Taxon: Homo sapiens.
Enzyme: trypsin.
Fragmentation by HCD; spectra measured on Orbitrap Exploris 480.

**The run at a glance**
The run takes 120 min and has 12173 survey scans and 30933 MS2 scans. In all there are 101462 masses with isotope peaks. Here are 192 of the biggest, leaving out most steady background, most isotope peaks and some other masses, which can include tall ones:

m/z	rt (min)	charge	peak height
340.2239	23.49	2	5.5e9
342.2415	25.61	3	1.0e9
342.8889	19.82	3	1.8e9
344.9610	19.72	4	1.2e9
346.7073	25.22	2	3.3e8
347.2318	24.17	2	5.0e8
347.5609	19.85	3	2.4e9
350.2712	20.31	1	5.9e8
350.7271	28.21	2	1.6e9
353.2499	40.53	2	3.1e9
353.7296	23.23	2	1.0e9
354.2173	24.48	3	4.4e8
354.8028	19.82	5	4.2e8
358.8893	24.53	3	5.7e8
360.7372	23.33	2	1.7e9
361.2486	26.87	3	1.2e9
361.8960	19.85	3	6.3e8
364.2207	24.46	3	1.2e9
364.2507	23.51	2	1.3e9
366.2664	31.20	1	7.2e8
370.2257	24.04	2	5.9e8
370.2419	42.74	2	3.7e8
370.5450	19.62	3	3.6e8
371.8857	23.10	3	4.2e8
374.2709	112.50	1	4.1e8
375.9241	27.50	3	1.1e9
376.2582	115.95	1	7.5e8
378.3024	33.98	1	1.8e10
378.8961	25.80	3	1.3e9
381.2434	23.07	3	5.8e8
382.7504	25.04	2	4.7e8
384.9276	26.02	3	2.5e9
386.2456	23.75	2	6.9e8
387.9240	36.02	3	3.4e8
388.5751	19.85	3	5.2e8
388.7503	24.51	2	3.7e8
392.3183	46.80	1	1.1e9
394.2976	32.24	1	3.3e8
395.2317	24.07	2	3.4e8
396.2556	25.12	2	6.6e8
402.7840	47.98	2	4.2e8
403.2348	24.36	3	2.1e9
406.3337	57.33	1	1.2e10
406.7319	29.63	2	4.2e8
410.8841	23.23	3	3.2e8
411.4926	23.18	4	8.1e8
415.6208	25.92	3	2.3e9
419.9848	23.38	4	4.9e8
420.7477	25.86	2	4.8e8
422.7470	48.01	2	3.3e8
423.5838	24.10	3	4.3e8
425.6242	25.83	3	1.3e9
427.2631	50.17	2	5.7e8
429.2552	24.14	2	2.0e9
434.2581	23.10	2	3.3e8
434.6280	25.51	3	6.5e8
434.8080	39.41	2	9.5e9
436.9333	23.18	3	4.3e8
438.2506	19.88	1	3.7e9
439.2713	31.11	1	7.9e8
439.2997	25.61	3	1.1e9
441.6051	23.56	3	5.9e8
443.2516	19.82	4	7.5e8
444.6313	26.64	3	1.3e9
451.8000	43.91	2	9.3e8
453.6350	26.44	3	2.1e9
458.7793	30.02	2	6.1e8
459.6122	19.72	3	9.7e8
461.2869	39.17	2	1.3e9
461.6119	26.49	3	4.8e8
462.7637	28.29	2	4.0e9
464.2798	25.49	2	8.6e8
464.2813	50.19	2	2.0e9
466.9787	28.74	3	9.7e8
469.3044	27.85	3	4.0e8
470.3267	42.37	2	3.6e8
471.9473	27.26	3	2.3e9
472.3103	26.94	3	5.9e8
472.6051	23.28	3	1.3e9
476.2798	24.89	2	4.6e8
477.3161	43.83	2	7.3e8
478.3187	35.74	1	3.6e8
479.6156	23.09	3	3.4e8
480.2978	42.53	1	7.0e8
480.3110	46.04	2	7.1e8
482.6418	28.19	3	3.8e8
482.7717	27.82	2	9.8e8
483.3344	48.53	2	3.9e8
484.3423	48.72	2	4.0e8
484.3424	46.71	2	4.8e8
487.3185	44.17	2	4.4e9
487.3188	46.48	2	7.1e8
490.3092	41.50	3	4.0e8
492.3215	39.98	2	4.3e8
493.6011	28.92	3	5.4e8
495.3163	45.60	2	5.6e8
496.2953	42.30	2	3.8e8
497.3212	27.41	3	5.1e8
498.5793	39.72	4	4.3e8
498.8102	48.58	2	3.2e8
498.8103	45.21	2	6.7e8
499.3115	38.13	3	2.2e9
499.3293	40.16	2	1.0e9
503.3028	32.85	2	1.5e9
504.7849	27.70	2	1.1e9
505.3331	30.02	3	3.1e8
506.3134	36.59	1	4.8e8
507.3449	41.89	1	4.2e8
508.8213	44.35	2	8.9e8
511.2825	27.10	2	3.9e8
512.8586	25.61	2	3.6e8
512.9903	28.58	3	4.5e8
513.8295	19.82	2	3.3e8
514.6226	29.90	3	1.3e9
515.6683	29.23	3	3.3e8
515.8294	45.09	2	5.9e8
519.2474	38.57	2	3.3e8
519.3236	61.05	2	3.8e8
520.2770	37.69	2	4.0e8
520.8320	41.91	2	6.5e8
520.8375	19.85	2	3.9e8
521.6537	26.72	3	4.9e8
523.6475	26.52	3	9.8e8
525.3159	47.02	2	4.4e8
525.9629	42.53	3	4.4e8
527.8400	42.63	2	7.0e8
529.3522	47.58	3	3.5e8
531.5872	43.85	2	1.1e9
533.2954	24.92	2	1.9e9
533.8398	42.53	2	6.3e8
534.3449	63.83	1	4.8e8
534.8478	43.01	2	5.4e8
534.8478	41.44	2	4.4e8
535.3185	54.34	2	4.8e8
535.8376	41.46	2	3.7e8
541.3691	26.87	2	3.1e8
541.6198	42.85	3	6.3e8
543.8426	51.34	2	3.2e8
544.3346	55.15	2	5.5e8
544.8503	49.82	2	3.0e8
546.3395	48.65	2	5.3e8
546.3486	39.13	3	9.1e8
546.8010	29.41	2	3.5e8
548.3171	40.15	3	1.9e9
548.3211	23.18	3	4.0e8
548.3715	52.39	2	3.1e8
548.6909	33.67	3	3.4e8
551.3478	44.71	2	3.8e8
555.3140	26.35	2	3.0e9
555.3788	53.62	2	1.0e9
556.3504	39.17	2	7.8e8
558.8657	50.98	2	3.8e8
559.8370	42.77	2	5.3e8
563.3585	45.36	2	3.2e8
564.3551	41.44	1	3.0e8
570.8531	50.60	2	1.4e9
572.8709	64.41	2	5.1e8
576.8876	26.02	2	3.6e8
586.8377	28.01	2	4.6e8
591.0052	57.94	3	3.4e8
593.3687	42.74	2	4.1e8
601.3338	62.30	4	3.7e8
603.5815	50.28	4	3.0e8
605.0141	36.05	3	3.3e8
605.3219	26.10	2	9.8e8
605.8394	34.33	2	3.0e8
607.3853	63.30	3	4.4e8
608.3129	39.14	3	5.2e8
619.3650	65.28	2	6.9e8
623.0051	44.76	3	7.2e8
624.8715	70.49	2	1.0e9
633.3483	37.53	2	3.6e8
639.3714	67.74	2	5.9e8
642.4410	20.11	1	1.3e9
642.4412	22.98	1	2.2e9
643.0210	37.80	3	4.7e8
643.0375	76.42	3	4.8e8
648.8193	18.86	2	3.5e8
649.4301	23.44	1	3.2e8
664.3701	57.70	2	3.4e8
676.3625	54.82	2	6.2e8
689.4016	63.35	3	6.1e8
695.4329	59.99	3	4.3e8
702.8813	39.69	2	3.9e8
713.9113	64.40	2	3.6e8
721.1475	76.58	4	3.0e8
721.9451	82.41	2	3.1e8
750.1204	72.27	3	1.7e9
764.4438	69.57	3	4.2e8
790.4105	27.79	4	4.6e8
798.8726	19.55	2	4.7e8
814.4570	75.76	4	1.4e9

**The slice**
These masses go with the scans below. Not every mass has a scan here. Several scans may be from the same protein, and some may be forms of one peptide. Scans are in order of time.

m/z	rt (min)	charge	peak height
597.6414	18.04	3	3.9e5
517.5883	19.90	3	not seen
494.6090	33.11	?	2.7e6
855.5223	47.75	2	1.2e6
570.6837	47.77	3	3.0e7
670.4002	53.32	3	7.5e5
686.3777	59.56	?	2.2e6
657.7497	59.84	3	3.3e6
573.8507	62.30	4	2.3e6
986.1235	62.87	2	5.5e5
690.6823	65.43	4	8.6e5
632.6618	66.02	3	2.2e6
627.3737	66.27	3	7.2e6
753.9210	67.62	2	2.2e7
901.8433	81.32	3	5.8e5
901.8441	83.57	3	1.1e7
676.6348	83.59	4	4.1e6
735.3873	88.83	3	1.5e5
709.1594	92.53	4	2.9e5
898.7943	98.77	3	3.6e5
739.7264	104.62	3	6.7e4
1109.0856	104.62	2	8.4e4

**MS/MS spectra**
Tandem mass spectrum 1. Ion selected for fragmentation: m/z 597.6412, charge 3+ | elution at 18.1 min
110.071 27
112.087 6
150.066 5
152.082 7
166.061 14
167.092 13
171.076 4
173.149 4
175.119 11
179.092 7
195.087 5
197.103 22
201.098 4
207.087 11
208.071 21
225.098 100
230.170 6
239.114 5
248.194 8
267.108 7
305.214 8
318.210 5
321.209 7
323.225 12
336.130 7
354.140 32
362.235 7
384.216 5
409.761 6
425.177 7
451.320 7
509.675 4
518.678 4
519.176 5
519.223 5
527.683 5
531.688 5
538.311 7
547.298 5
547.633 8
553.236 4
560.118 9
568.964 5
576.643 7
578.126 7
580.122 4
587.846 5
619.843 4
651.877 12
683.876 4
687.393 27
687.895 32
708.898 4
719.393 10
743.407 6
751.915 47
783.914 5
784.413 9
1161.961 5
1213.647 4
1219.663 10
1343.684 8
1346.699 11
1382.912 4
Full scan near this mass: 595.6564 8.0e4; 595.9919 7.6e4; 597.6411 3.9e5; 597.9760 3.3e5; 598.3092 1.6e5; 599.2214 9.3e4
Interpretation: SHEAQVQEM(+15.99)RQK(+304.21)
Reliability: 70%
Alternative assignments: other, 30%
From: Myosin-11 (MYH11, P35749), if the peptide is right
Peak identities: 225.098 is b2 | 751.915 is y10-CH4SO++ | 687.895 is y9-CH4SO++ isotope | 354.140 is b3 | 110.071 is immonium H | 687.393 is y9-CH4SO++ | 197.103 is a2 | 651.877 is y8-CH4SO++ | 207.087 is b2-H2O | 719.393 is y9++ | 784.413 is y10++ isotope | 305.214 is tag ion | 451.320 is y1 | 425.177 is b4 | 336.130 is b3-H2O | 112.087 is immonium R-NH3 | 587.846 is y7-CH4SO++ | 783.914 is y10++ | 683.876 is y8++ | 553.236 is b5 | 619.843 is y7++

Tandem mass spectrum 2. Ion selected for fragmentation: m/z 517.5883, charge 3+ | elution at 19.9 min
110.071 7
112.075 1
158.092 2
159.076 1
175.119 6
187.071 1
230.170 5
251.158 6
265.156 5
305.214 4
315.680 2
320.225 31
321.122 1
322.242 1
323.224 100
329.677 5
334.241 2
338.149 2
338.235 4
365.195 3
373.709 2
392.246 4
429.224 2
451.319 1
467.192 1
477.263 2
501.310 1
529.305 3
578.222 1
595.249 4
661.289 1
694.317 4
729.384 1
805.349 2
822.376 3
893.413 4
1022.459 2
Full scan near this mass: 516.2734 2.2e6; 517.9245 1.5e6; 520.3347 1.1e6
Interpretation: (+304.21)-SHEAQVQEM(+31.99)R
Reliability: 90%
From: Myosin-11 (MYH11, P35749)
Peak identities: 110.071 is immonium H | 175.119 is y1 | 329.677 is b3++ | 265.156 is b2++ | 392.246 is b1 | 694.317 is y5 | 305.214 is tag ion | 893.413 is y7 | 595.249 is y4 | 365.195 is b4++ | 529.305 is b2 | 822.376 is y6 | 338.149 is y2 | 805.349 is y6-NH3 | 158.092 is y1-NH3 | 1022.459 is y8 | 429.224 is b5++ | 578.222 is y4-NH3 | 321.122 is y2-NH3 | 467.192 is y3 | 501.310 is a2 | 729.384 is b4

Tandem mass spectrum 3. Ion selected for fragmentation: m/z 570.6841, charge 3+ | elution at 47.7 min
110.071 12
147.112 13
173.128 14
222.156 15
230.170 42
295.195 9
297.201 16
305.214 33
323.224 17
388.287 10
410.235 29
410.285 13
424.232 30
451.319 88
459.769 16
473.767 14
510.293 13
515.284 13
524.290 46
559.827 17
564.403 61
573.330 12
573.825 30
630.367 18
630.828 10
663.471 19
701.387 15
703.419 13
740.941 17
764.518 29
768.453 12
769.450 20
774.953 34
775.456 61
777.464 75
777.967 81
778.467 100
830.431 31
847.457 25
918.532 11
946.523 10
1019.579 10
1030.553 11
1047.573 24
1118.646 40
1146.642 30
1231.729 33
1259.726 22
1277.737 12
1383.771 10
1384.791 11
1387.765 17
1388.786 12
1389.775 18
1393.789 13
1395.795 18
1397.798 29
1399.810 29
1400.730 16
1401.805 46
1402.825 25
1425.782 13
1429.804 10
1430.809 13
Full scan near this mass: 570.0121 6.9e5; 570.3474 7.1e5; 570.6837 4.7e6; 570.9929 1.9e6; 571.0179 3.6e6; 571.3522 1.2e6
Interpretation: (+304.21)-REQEVTVLK(+304.21)
Reliability: 99%
From: Myosin-11 (MYH11, P35749)
Peak identities: 451.319 is y1 | 564.403 is y2 | 524.290 is b6++ | 1118.646 is a7 | 1231.729 is y8-H2O | 305.214 is tag ion | 830.431 is b4-NH3 | 424.232 is b4++ | 573.825 is b7++ | 1146.642 is b7 | 764.518 is y4 | 847.457 is b4 | 1047.573 is b6 | 1259.726 is b8 | 663.471 is y3 | 630.367 is b8++ | 701.387 is b3-NH3 | 473.767 is b5++ | 515.284 is b6-H2O++ | 573.330 is b2-NH3 | 1030.553 is b6-NH3 | 918.532 is a5 | 1019.579 is a6 | 946.523 is b5

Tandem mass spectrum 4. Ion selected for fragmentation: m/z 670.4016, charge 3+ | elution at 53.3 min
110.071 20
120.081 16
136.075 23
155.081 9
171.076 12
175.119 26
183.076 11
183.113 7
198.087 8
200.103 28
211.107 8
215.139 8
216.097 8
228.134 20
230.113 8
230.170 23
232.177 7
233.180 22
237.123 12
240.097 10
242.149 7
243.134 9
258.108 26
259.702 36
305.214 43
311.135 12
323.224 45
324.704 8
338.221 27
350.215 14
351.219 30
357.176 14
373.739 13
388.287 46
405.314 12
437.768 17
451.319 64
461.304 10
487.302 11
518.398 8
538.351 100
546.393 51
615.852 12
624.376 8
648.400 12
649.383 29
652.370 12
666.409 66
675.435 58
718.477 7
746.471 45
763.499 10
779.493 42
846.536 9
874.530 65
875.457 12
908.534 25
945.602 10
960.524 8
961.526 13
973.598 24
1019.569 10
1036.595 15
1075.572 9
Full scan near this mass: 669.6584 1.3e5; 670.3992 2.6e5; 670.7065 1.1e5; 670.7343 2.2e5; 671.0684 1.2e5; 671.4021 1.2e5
Interpretation: K(+304.21)LEAQVQELQSK(+304.21)
Reliability: 95%
From: Myosin-11 (MYH11, P35749)
Peak identities: 538.351 is y2 | 666.409 is y3 | 874.530 is b5 | 451.319 is y1 | 675.435 is b3 | 546.393 is b2 | 746.471 is b4 | 305.214 is tag ion | 779.493 is y4 | 649.383 is y3-NH3 | 200.103 is AQ internal | 338.221 is b3++ | 258.108 is QE internal | 908.534 is y5 | 973.598 is b6 | 228.134 is QV internal | 437.768 is b5++ | 1036.595 is y6 | 357.176 is VQE internal | 373.739 is b4++ | 405.314 is a1 | 615.852 is b8++ | 648.400 is y3-H2O | 487.302 is b6++ | 240.097 is QE-H2O internal | 1019.569 is y6-NH3 | 945.602 is a6 | 846.536 is a5 | 243.134 is LE internal | 198.087 is QS-H2O internal | 216.097 is QS internal | 230.113 is QE-CO internal | 518.398 is a2 | 324.704 is y3-H2O++ | 215.139 is LE-CO internal | 242.149 is LQ internal | 718.477 is a4

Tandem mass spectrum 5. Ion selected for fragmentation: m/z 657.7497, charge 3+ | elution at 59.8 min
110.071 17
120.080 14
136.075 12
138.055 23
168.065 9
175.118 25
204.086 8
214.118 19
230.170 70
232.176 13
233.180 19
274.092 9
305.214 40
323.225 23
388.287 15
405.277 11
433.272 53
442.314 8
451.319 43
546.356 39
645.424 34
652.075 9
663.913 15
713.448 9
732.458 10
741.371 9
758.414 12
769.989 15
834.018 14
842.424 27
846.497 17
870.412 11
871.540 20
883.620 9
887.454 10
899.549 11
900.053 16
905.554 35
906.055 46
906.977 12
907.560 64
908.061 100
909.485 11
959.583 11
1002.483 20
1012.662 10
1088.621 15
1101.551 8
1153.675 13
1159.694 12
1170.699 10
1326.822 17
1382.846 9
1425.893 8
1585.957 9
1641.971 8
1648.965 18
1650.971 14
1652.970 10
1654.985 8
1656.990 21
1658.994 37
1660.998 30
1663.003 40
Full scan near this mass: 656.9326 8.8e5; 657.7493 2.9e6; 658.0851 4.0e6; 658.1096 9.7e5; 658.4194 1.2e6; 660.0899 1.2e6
Interpretation: (+304.21)-QLVSNLEK(+304.21)K(+304.21)
Reliability: 99%
From: Myosin-11 (MYH11, P35749)
Peak identities: 433.272 is b1 | 451.319 is y1 | 305.214 is tag ion | 546.356 is b2 | 645.424 is b3 | 846.497 is b5 | 1326.822 is y6 | 769.989 is y8++ | 663.913 is y6++ | 1088.621 is b7 | 959.583 is b6 | 405.277 is a1 | 1012.662 is y3 | 732.458 is b4 | 652.075 is p-NH3+++ | 713.448 is y7++ | 883.620 is y2 | 442.314 is y2++ | 1425.893 is y7

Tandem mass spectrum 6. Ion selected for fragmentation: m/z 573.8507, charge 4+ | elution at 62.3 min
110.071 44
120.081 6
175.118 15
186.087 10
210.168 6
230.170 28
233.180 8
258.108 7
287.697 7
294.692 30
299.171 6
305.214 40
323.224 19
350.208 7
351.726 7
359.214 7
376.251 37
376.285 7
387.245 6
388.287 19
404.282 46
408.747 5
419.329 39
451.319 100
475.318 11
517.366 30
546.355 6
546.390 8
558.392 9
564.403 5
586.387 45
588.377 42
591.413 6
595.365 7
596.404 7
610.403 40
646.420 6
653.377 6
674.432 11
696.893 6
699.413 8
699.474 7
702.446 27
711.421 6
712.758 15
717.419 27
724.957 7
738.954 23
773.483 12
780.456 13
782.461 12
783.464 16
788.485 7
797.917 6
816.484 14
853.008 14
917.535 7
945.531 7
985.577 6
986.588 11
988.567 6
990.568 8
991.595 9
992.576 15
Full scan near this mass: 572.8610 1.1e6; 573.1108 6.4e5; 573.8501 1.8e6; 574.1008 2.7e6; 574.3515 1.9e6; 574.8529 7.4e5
Interpretation: unidentified

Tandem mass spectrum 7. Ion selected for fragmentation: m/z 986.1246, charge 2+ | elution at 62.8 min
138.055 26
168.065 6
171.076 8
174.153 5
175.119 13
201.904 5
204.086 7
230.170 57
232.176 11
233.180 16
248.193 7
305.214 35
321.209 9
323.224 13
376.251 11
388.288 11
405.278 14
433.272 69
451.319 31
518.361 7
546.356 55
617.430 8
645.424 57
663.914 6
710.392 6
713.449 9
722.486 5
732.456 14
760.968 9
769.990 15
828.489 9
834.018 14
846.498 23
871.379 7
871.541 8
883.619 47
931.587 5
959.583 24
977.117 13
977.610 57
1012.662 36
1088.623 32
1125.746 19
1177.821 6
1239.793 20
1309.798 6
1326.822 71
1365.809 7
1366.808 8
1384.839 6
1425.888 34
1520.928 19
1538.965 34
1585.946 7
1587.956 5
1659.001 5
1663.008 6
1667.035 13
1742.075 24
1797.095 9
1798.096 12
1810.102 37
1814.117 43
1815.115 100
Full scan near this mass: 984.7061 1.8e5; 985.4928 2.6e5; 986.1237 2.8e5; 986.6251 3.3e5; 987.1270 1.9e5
The same neutral mass as scan 5, in a different charge state, but 3 min later. Shared peaks include that scan's y1, y2, y3, y6, y6++, y7, y7++ and y8++.
Interpretation: (+304.21)-QLVSNLEK(+304.21)K(+304.21)
Reliability: 99%
From: Myosin-11 (MYH11, P35749)
Peak identities: 1326.822 is y6 | 433.272 is b1 | 977.610 is p-NH3++ | 645.424 is b3 | 546.356 is b2 | 883.619 is y2 | 1012.662 is y3 | 305.214 is tag ion | 1425.888 is y7 | 1538.965 is y8 | 1088.623 is b7 | 451.319 is y1 | 959.583 is b6 | 846.498 is b5 | 1239.793 is y5 | 1125.746 is y4 | 1520.928 is b8 | 769.990 is y8++ | 405.278 is a1 | 732.456 is b4 | 977.117 is p-H2O++ | 713.449 is y7++ | 828.489 is b5-H2O | 760.968 is b8++ | 617.430 is a3 | 518.361 is a2 | 1309.798 is y6-NH3 | 663.914 is y6++ | 931.587 is a6

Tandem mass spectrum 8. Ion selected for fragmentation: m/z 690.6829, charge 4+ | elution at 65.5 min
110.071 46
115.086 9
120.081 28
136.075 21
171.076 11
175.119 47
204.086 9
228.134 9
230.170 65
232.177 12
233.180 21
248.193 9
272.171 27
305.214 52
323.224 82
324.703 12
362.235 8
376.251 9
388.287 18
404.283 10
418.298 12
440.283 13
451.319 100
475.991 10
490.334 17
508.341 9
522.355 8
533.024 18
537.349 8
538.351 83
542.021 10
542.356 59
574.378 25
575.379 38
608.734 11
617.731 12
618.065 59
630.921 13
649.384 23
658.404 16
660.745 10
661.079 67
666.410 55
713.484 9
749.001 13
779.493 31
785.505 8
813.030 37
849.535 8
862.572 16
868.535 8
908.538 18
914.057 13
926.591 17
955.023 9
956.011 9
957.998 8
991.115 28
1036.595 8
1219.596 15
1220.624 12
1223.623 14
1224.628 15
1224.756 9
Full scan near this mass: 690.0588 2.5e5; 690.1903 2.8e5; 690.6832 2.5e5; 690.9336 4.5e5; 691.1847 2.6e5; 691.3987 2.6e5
Compared with scan 4, the neutral mass is about 750.52 Da heavier. Shared peaks include that scan's y1, y2, y3, y4, y5 and y6. Moved by the same mass, divided by the ion's charge: scan 4's b3++ to 713.484 (b4++ here), b4++ to 749.001 (b5++ here), b5++ to 813.030 (b6++ here), b6++ to 862.572 (b7++ here), b8++ to 991.115 (b9++ here).
Interpretation: (+304.21)-K(+304.21)K(+304.21)LE(+14.02)AQVQELQSK(+304.21)
Reliability: 90%
From: Myosin-11 (MYH11, P35749)
Peak identities: 451.319 is y1 | 538.351 is y2 | 661.079 is b9+++ | 618.065 is b8+++ | 542.356 is b6+++ | 666.410 is y3 | 305.214 is tag ion | 575.379 is b7+++ | 813.030 is b6++ | 779.493 is y4 | 991.115 is b9++ | 649.384 is y3-NH3 | 908.538 is y5 | 926.591 is b8++ | 862.572 is b7++ | 749.001 is b5++ | 324.703 is y3-H2O++ | 475.991 is b4+++ | 713.484 is b4++ | 228.134 is QV internal | 1036.595 is y6

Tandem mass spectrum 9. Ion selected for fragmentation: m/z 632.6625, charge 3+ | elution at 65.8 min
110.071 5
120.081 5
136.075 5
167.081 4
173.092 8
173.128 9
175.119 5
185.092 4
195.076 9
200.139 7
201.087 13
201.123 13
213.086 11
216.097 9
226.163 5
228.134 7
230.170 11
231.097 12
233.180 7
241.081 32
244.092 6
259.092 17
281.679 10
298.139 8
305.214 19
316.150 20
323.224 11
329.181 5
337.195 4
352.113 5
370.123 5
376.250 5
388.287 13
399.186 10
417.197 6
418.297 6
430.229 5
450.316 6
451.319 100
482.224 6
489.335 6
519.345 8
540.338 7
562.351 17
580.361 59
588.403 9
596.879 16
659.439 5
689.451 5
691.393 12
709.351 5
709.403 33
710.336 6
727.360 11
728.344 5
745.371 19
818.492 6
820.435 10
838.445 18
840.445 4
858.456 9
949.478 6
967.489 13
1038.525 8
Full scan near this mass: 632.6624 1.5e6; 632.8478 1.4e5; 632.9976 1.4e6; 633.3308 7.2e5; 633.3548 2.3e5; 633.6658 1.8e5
Interpretation: ISDLTTNLAEEEEK(+304.21)
Reliability: 98%
From: Myosin-11 (MYH11, P35749)
Peak identities: 451.319 is y1 | 580.361 is y2 | 709.403 is y3 | 241.081 is EE-H2O internal | 316.150 is b3 | 745.371 is b7 | 305.214 is tag ion | 838.445 is y4 | 562.351 is y2-H2O | 259.092 is EE internal | 201.087 is AE internal | 201.123 is b2 | 967.489 is y5 | 231.097 is EE-CO internal | 691.393 is y3-H2O | 727.360 is b7-H2O | 281.679 is y2-H2O++ | 820.435 is y4-H2O | 216.097 is TN internal | 858.456 is b8 | 173.128 is a2 | 173.092 is AE-CO internal | 298.139 is b3-H2O | 1038.525 is y6 | 228.134 is NL internal | 200.139 is NL-CO internal | 417.197 is SDLT internal | 949.478 is y5-H2O | 226.163 is y1++ | 329.181 is TNL internal | 728.344 is b7-NH3 | 430.229 is LTTN internal | 840.445 is b8-H2O

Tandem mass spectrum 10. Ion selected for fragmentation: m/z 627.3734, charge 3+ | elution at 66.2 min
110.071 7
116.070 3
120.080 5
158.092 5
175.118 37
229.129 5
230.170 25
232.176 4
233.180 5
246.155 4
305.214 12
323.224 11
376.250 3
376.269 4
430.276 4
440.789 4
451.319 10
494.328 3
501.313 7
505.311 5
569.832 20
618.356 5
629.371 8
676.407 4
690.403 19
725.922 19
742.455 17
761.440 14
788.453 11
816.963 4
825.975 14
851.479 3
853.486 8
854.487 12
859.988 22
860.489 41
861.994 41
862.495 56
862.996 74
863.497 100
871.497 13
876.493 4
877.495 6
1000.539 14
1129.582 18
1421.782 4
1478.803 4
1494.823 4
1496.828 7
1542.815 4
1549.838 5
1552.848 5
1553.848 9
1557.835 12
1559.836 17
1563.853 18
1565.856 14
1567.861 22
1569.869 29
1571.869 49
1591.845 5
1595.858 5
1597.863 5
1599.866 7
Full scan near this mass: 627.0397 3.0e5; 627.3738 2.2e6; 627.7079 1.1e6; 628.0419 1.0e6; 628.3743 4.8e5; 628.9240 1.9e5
Interpretation: (+304.21)-K(+304.21)E(+14.02)EELQAALAR
Reliability: 90%
From: Myosin-11 (MYH11, P35749) (or a close relative)
Peak identities: 175.118 is y1 | 569.832 is b4++ | 725.922 is b7++ | 690.403 is b6++ | 742.455 is y7 | 761.440 is b8++ | 1000.539 is y9 | 871.497 is y8 | 305.214 is tag ion | 629.371 is y6 | 501.313 is y5 | 229.129 is y2-NH3 | 505.311 is b3++ | 158.092 is y1-NH3 | 246.155 is y2 | 440.789 is b2++ | 430.276 is y4

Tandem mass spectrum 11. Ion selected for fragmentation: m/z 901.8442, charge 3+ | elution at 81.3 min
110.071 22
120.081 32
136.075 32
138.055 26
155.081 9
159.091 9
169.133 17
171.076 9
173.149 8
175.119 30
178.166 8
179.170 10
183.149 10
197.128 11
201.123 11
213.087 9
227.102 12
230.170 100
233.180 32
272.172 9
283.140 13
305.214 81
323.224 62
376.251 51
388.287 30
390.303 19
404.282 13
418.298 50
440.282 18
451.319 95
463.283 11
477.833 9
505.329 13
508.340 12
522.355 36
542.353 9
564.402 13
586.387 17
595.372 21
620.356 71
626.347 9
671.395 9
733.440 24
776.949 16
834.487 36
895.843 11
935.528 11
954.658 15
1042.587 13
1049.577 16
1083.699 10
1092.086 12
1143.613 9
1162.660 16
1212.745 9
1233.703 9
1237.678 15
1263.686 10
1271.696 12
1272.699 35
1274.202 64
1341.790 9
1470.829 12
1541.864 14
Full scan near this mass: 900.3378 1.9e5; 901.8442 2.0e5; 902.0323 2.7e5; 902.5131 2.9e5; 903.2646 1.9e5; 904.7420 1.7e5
Interpretation: (+304.21)-ISDLTTNLAEEEEK(+304.21)AK(+304.21)
Reliability: 99%
From: Myosin-11 (MYH11, P35749)
Peak identities: 451.319 is y1 | 305.214 is tag ion | 620.356 is b3 | 418.298 is b1 | 522.355 is y2 | 834.487 is b5 | 733.440 is b4 | 390.303 is a1 | 1049.577 is b7 | 1162.660 is b8 | 954.658 is y3 | 1541.864 is y8 | 505.329 is b2 | 1042.587 is y13++ | 1470.829 is y7 | 935.528 is b6 | 895.843 is p-H2O+++ | 1083.699 is y4 | 1341.790 is y6 | 542.353 is y4++ | 477.833 is y3++ | 1143.613 is y15++ | 1233.703 is b9 | 671.395 is y6++ | 1212.745 is y5

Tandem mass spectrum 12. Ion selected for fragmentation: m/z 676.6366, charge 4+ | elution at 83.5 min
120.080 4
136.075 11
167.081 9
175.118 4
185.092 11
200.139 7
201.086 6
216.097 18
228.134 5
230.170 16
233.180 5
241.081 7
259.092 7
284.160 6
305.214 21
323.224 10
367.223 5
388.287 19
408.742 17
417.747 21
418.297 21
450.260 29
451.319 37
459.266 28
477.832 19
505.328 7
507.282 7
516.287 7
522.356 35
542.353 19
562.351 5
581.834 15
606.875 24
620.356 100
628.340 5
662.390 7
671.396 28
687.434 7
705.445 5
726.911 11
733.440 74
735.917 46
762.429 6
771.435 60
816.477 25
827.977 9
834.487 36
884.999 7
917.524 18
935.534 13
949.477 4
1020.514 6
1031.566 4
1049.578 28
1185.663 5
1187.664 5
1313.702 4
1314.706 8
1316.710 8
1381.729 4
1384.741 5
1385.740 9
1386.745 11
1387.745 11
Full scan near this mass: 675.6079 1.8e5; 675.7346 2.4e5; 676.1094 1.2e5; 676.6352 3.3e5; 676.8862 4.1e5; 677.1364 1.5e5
The same neutral mass as scan 11, at another charge, but 2 min later. Shared peaks include that scan's b5, b6, b7, y1, y2, y3++, y4++ and y6++.
Interpretation: (+304.21)-ISDLTTNLAEEEEK(+304.21)AK(+304.21)
Reliability: 99%
From: Myosin-11 (MYH11, P35749)
Peak identities: 620.356 is b3 | 733.440 is b4 | 771.435 is y8++ | 735.917 is y7++ | 451.319 is y1 | 834.487 is b5 | 522.356 is y2 | 671.396 is y6++ | 1049.578 is b7 | 816.477 is b5-H2O | 606.875 is y5++ | 305.214 is tag ion | 418.297 is b1 | 477.832 is y3++ | 542.353 is y4++ | 917.524 is b6-H2O | 216.097 is TN internal | 935.534 is b6 | 726.911 is y7-H2O++ | 827.977 is y9++ | 884.999 is y10++ | 662.390 is y6-H2O++ | 505.328 is b2 | 200.139 is NL-CO internal | 241.081 is EE-H2O internal | 259.092 is EE internal | 762.429 is y8-H2O++ | 201.086 is AE internal | 705.445 is a4 | 228.134 is NL internal | 562.351 is EK(+304.21) internal | 1031.566 is b7-H2O

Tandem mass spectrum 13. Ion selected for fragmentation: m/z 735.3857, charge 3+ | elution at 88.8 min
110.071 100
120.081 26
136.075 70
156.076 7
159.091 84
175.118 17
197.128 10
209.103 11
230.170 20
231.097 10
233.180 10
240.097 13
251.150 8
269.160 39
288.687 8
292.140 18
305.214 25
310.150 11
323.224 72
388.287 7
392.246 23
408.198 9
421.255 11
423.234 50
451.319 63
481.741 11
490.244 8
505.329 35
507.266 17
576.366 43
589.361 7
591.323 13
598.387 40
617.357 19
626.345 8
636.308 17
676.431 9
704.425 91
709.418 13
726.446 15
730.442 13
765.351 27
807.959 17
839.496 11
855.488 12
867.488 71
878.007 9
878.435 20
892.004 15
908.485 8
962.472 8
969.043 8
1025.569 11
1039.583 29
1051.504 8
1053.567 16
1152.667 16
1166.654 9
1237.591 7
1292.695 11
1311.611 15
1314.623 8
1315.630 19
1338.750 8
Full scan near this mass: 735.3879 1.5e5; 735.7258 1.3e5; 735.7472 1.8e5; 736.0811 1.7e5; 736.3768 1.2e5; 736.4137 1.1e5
Interpretation: HAQAVEELTEQLEQFK(+304.21)
Reliability: 99%
From: Myosin-11 (MYH11, P35749)
Peak identities: 110.071 is immonium H | 451.319 is y1 | 598.387 is y2 | 765.351 is b7 | 120.081 is immonium F | 305.214 is tag ion | 878.435 is b8 | 636.308 is b6 | 507.266 is b5 | 726.446 is y3 | 709.418 is y3-NH3 | 855.488 is y4 | 209.103 is b2 | 408.198 is b4 | 490.244 is b9++

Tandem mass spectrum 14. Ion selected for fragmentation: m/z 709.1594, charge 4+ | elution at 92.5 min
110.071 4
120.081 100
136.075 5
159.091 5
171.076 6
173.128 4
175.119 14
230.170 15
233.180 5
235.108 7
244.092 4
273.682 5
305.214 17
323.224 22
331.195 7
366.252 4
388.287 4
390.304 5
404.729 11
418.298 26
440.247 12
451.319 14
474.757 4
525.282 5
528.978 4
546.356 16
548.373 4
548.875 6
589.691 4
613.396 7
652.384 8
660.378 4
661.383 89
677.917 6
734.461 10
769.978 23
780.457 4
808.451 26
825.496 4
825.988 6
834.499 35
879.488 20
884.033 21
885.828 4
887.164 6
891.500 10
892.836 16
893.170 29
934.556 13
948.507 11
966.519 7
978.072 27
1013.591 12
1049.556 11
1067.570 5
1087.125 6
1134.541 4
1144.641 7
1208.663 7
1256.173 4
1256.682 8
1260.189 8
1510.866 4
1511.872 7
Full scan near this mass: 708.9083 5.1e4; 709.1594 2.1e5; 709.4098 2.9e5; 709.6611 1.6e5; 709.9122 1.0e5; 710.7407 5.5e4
Interpretation: (+304.21)-LQDFASTVEALEEGK(+304.21)K(+304.21)R
Reliability: 99%
From: Myosin-11 (MYH11, P35749)
Peak identities: 120.081 is immonium F | 661.383 is b3 | 834.499 is y9++ | 978.072 is y12++ | 418.298 is b1 | 808.451 is b4 | 769.978 is y8++ | 884.033 is y10++ | 879.488 is b5 | 305.214 is tag ion | 546.356 is b2 | 175.119 is y1 | 934.556 is y11++ | 1013.591 is y13++ | 1049.556 is b7-H2O | 948.507 is b6-H2O | 734.461 is y7++ | 652.384 is y12+++ | 966.519 is b6 | 1144.641 is y15++ | 613.396 is y5++ | 1208.663 is y16++ | 825.988 is y9-NH3++ | 677.917 is y6++ | 1087.125 is y14++ | 548.875 is y4++ | 1067.570 is b7 | 390.304 is a1 | 244.092 is QD internal | 366.252 is y4+++ | 589.691 is y10+++ | 825.496 is y9-H2O++ | 780.457 is a4

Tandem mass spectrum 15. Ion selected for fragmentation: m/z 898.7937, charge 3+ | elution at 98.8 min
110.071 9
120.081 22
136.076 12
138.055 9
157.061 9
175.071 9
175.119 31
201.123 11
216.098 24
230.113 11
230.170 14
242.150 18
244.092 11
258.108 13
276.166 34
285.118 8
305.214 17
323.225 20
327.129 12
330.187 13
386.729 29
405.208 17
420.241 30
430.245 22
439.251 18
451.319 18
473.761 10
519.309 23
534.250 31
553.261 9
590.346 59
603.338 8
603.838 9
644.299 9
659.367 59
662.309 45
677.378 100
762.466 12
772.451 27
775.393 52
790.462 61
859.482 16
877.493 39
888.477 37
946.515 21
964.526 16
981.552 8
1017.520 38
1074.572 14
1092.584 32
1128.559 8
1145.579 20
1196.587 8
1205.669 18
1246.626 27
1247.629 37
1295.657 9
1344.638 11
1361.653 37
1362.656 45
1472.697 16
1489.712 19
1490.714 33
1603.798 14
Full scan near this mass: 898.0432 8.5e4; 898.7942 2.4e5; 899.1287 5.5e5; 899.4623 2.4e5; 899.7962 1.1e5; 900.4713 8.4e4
Interpretation: (+304.21)-DVASLSSQLQDTQELLQEETR
Reliability: 99%
From: Myosin-11 (MYH11, P35749)
Peak identities: 677.378 is b4 | 790.462 is b5 | 659.367 is b4-H2O | 590.346 is b3 | 775.393 is y6 | 662.309 is y5 | 1362.656 is y11 isotope | 877.493 is b6 | 1017.520 is y8 | 1247.629 is y10 isotope | 888.477 is y7 | 1361.653 is y11 | 276.166 is y2 | 1490.714 is y12 isotope | 1092.584 is b8 | 175.119 is y1 | 534.250 is y4 | 420.241 is b1 | 772.451 is b5-H2O | 1246.626 is y10 | 216.098 is SQ internal | 519.309 is b2 | 946.515 is b7-H2O | 1145.579 is y9 | 1489.712 is y12 | 1205.669 is b9 | 242.150 is QL internal | 305.214 is tag ion | 405.208 is y3 | 964.526 is b7 | 1472.697 is y12-NH3 | 859.482 is b6-H2O | 1074.572 is b8-H2O | 258.108 is QE internal | 762.466 is a5 | 230.113 is TQ internal | 201.123 is SL internal | 244.092 is QD internal | 157.061 is SS-H2O internal | 175.071 is SS internal | 644.299 is y5-H2O | 1128.559 is y9-NH3

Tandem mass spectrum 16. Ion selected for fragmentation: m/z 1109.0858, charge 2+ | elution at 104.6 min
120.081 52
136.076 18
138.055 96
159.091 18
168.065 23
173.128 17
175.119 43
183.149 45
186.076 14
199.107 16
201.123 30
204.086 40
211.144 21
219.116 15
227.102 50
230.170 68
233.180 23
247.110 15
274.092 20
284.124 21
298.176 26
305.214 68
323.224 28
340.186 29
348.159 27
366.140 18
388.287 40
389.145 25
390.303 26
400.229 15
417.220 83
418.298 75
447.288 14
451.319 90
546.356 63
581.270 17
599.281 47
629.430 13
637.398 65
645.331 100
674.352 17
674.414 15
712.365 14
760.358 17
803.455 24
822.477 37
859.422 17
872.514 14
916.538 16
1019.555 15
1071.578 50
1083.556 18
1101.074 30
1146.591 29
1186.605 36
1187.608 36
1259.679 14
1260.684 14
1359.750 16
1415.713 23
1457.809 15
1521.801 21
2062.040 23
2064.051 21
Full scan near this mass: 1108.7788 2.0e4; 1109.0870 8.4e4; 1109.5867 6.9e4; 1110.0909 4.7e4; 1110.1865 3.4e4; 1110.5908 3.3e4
Interpretation: (+304.21)-LQQELDDLVVDLDNQR
Reliability: 99%
From: Myosin-11 (MYH11, P35749)
Peak identities: 645.331 is y5 | 417.220 is y3 | 418.298 is b1 | 305.214 is tag ion | 546.356 is b2 | 1071.578 is y9 | 175.119 is y1 | 1187.608 is y10 isotope | 1186.605 is y10 | 1146.591 is b7 | 390.303 is a1 | 803.455 is b4 | 859.422 is y7 | 760.358 is y6 | 916.538 is b5 | 674.414 is b3 | 1457.809 is b10 | 1260.684 is b8 isotope | 1259.679 is b8

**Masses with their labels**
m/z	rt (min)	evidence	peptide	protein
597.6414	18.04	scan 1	SHEAQVQEM(+15.99)RQK(+304.21) (uncertain)	MYH11, if the peptide is right
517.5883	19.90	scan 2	(+304.21)-SHEAQVQEM(+31.99)R	MYH11
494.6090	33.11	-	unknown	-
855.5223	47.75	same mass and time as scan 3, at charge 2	(+304.21)-REQEVTVLK(+304.21)	MYH11
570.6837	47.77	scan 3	(+304.21)-REQEVTVLK(+304.21)	MYH11
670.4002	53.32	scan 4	K(+304.21)LEAQVQELQSK(+304.21)	MYH11
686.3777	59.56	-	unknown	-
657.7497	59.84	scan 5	(+304.21)-QLVSNLEK(+304.21)K(+304.21)	MYH11
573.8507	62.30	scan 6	unknown	-
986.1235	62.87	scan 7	(+304.21)-QLVSNLEK(+304.21)K(+304.21)	MYH11
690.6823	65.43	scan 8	(+304.21)-K(+304.21)K(+304.21)LE(+14.02)AQVQELQSK(+304.21)	MYH11
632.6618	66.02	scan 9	ISDLTTNLAEEEEK(+304.21)	MYH11
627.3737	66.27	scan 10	(+304.21)-K(+304.21)E(+14.02)EELQAALAR	MYH11 (or a close relative)
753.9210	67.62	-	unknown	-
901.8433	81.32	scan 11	(+304.21)-ISDLTTNLAEEEEK(+304.21)AK(+304.21)	MYH11
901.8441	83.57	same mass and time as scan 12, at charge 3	(+304.21)-ISDLTTNLAEEEEK(+304.21)AK(+304.21)	MYH11
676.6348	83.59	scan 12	(+304.21)-ISDLTTNLAEEEEK(+304.21)AK(+304.21)	MYH11
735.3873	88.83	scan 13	HAQAVEELTEQLEQFK(+304.21)	MYH11
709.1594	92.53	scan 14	(+304.21)-LQDFASTVEALEEGK(+304.21)K(+304.21)R	MYH11
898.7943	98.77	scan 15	(+304.21)-DVASLSSQLQDTQELLQEETR	MYH11
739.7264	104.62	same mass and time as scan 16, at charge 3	(+304.21)-LQQELDDLVVDLDNQR	MYH11
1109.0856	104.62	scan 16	(+304.21)-LQQELDDLVVDLDNQR	MYH11

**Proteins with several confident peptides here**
- Scans 2, 3, 4, 5, 7, 8, 9, 10, 11, 12, 13, 14, 15 and 16: 12 peptides of Myosin-11 (MYH11, P35749). These scans cover residues 1008-1023, 1088-1098, 1172-1180, 1189-1198, 1201-1216, 1255-1267, 1309-1329, 1380-1396 and 1425-1449 of its 1972 residues. 1 of the peptides could also come from a close relative. Scan 1 may belong here too.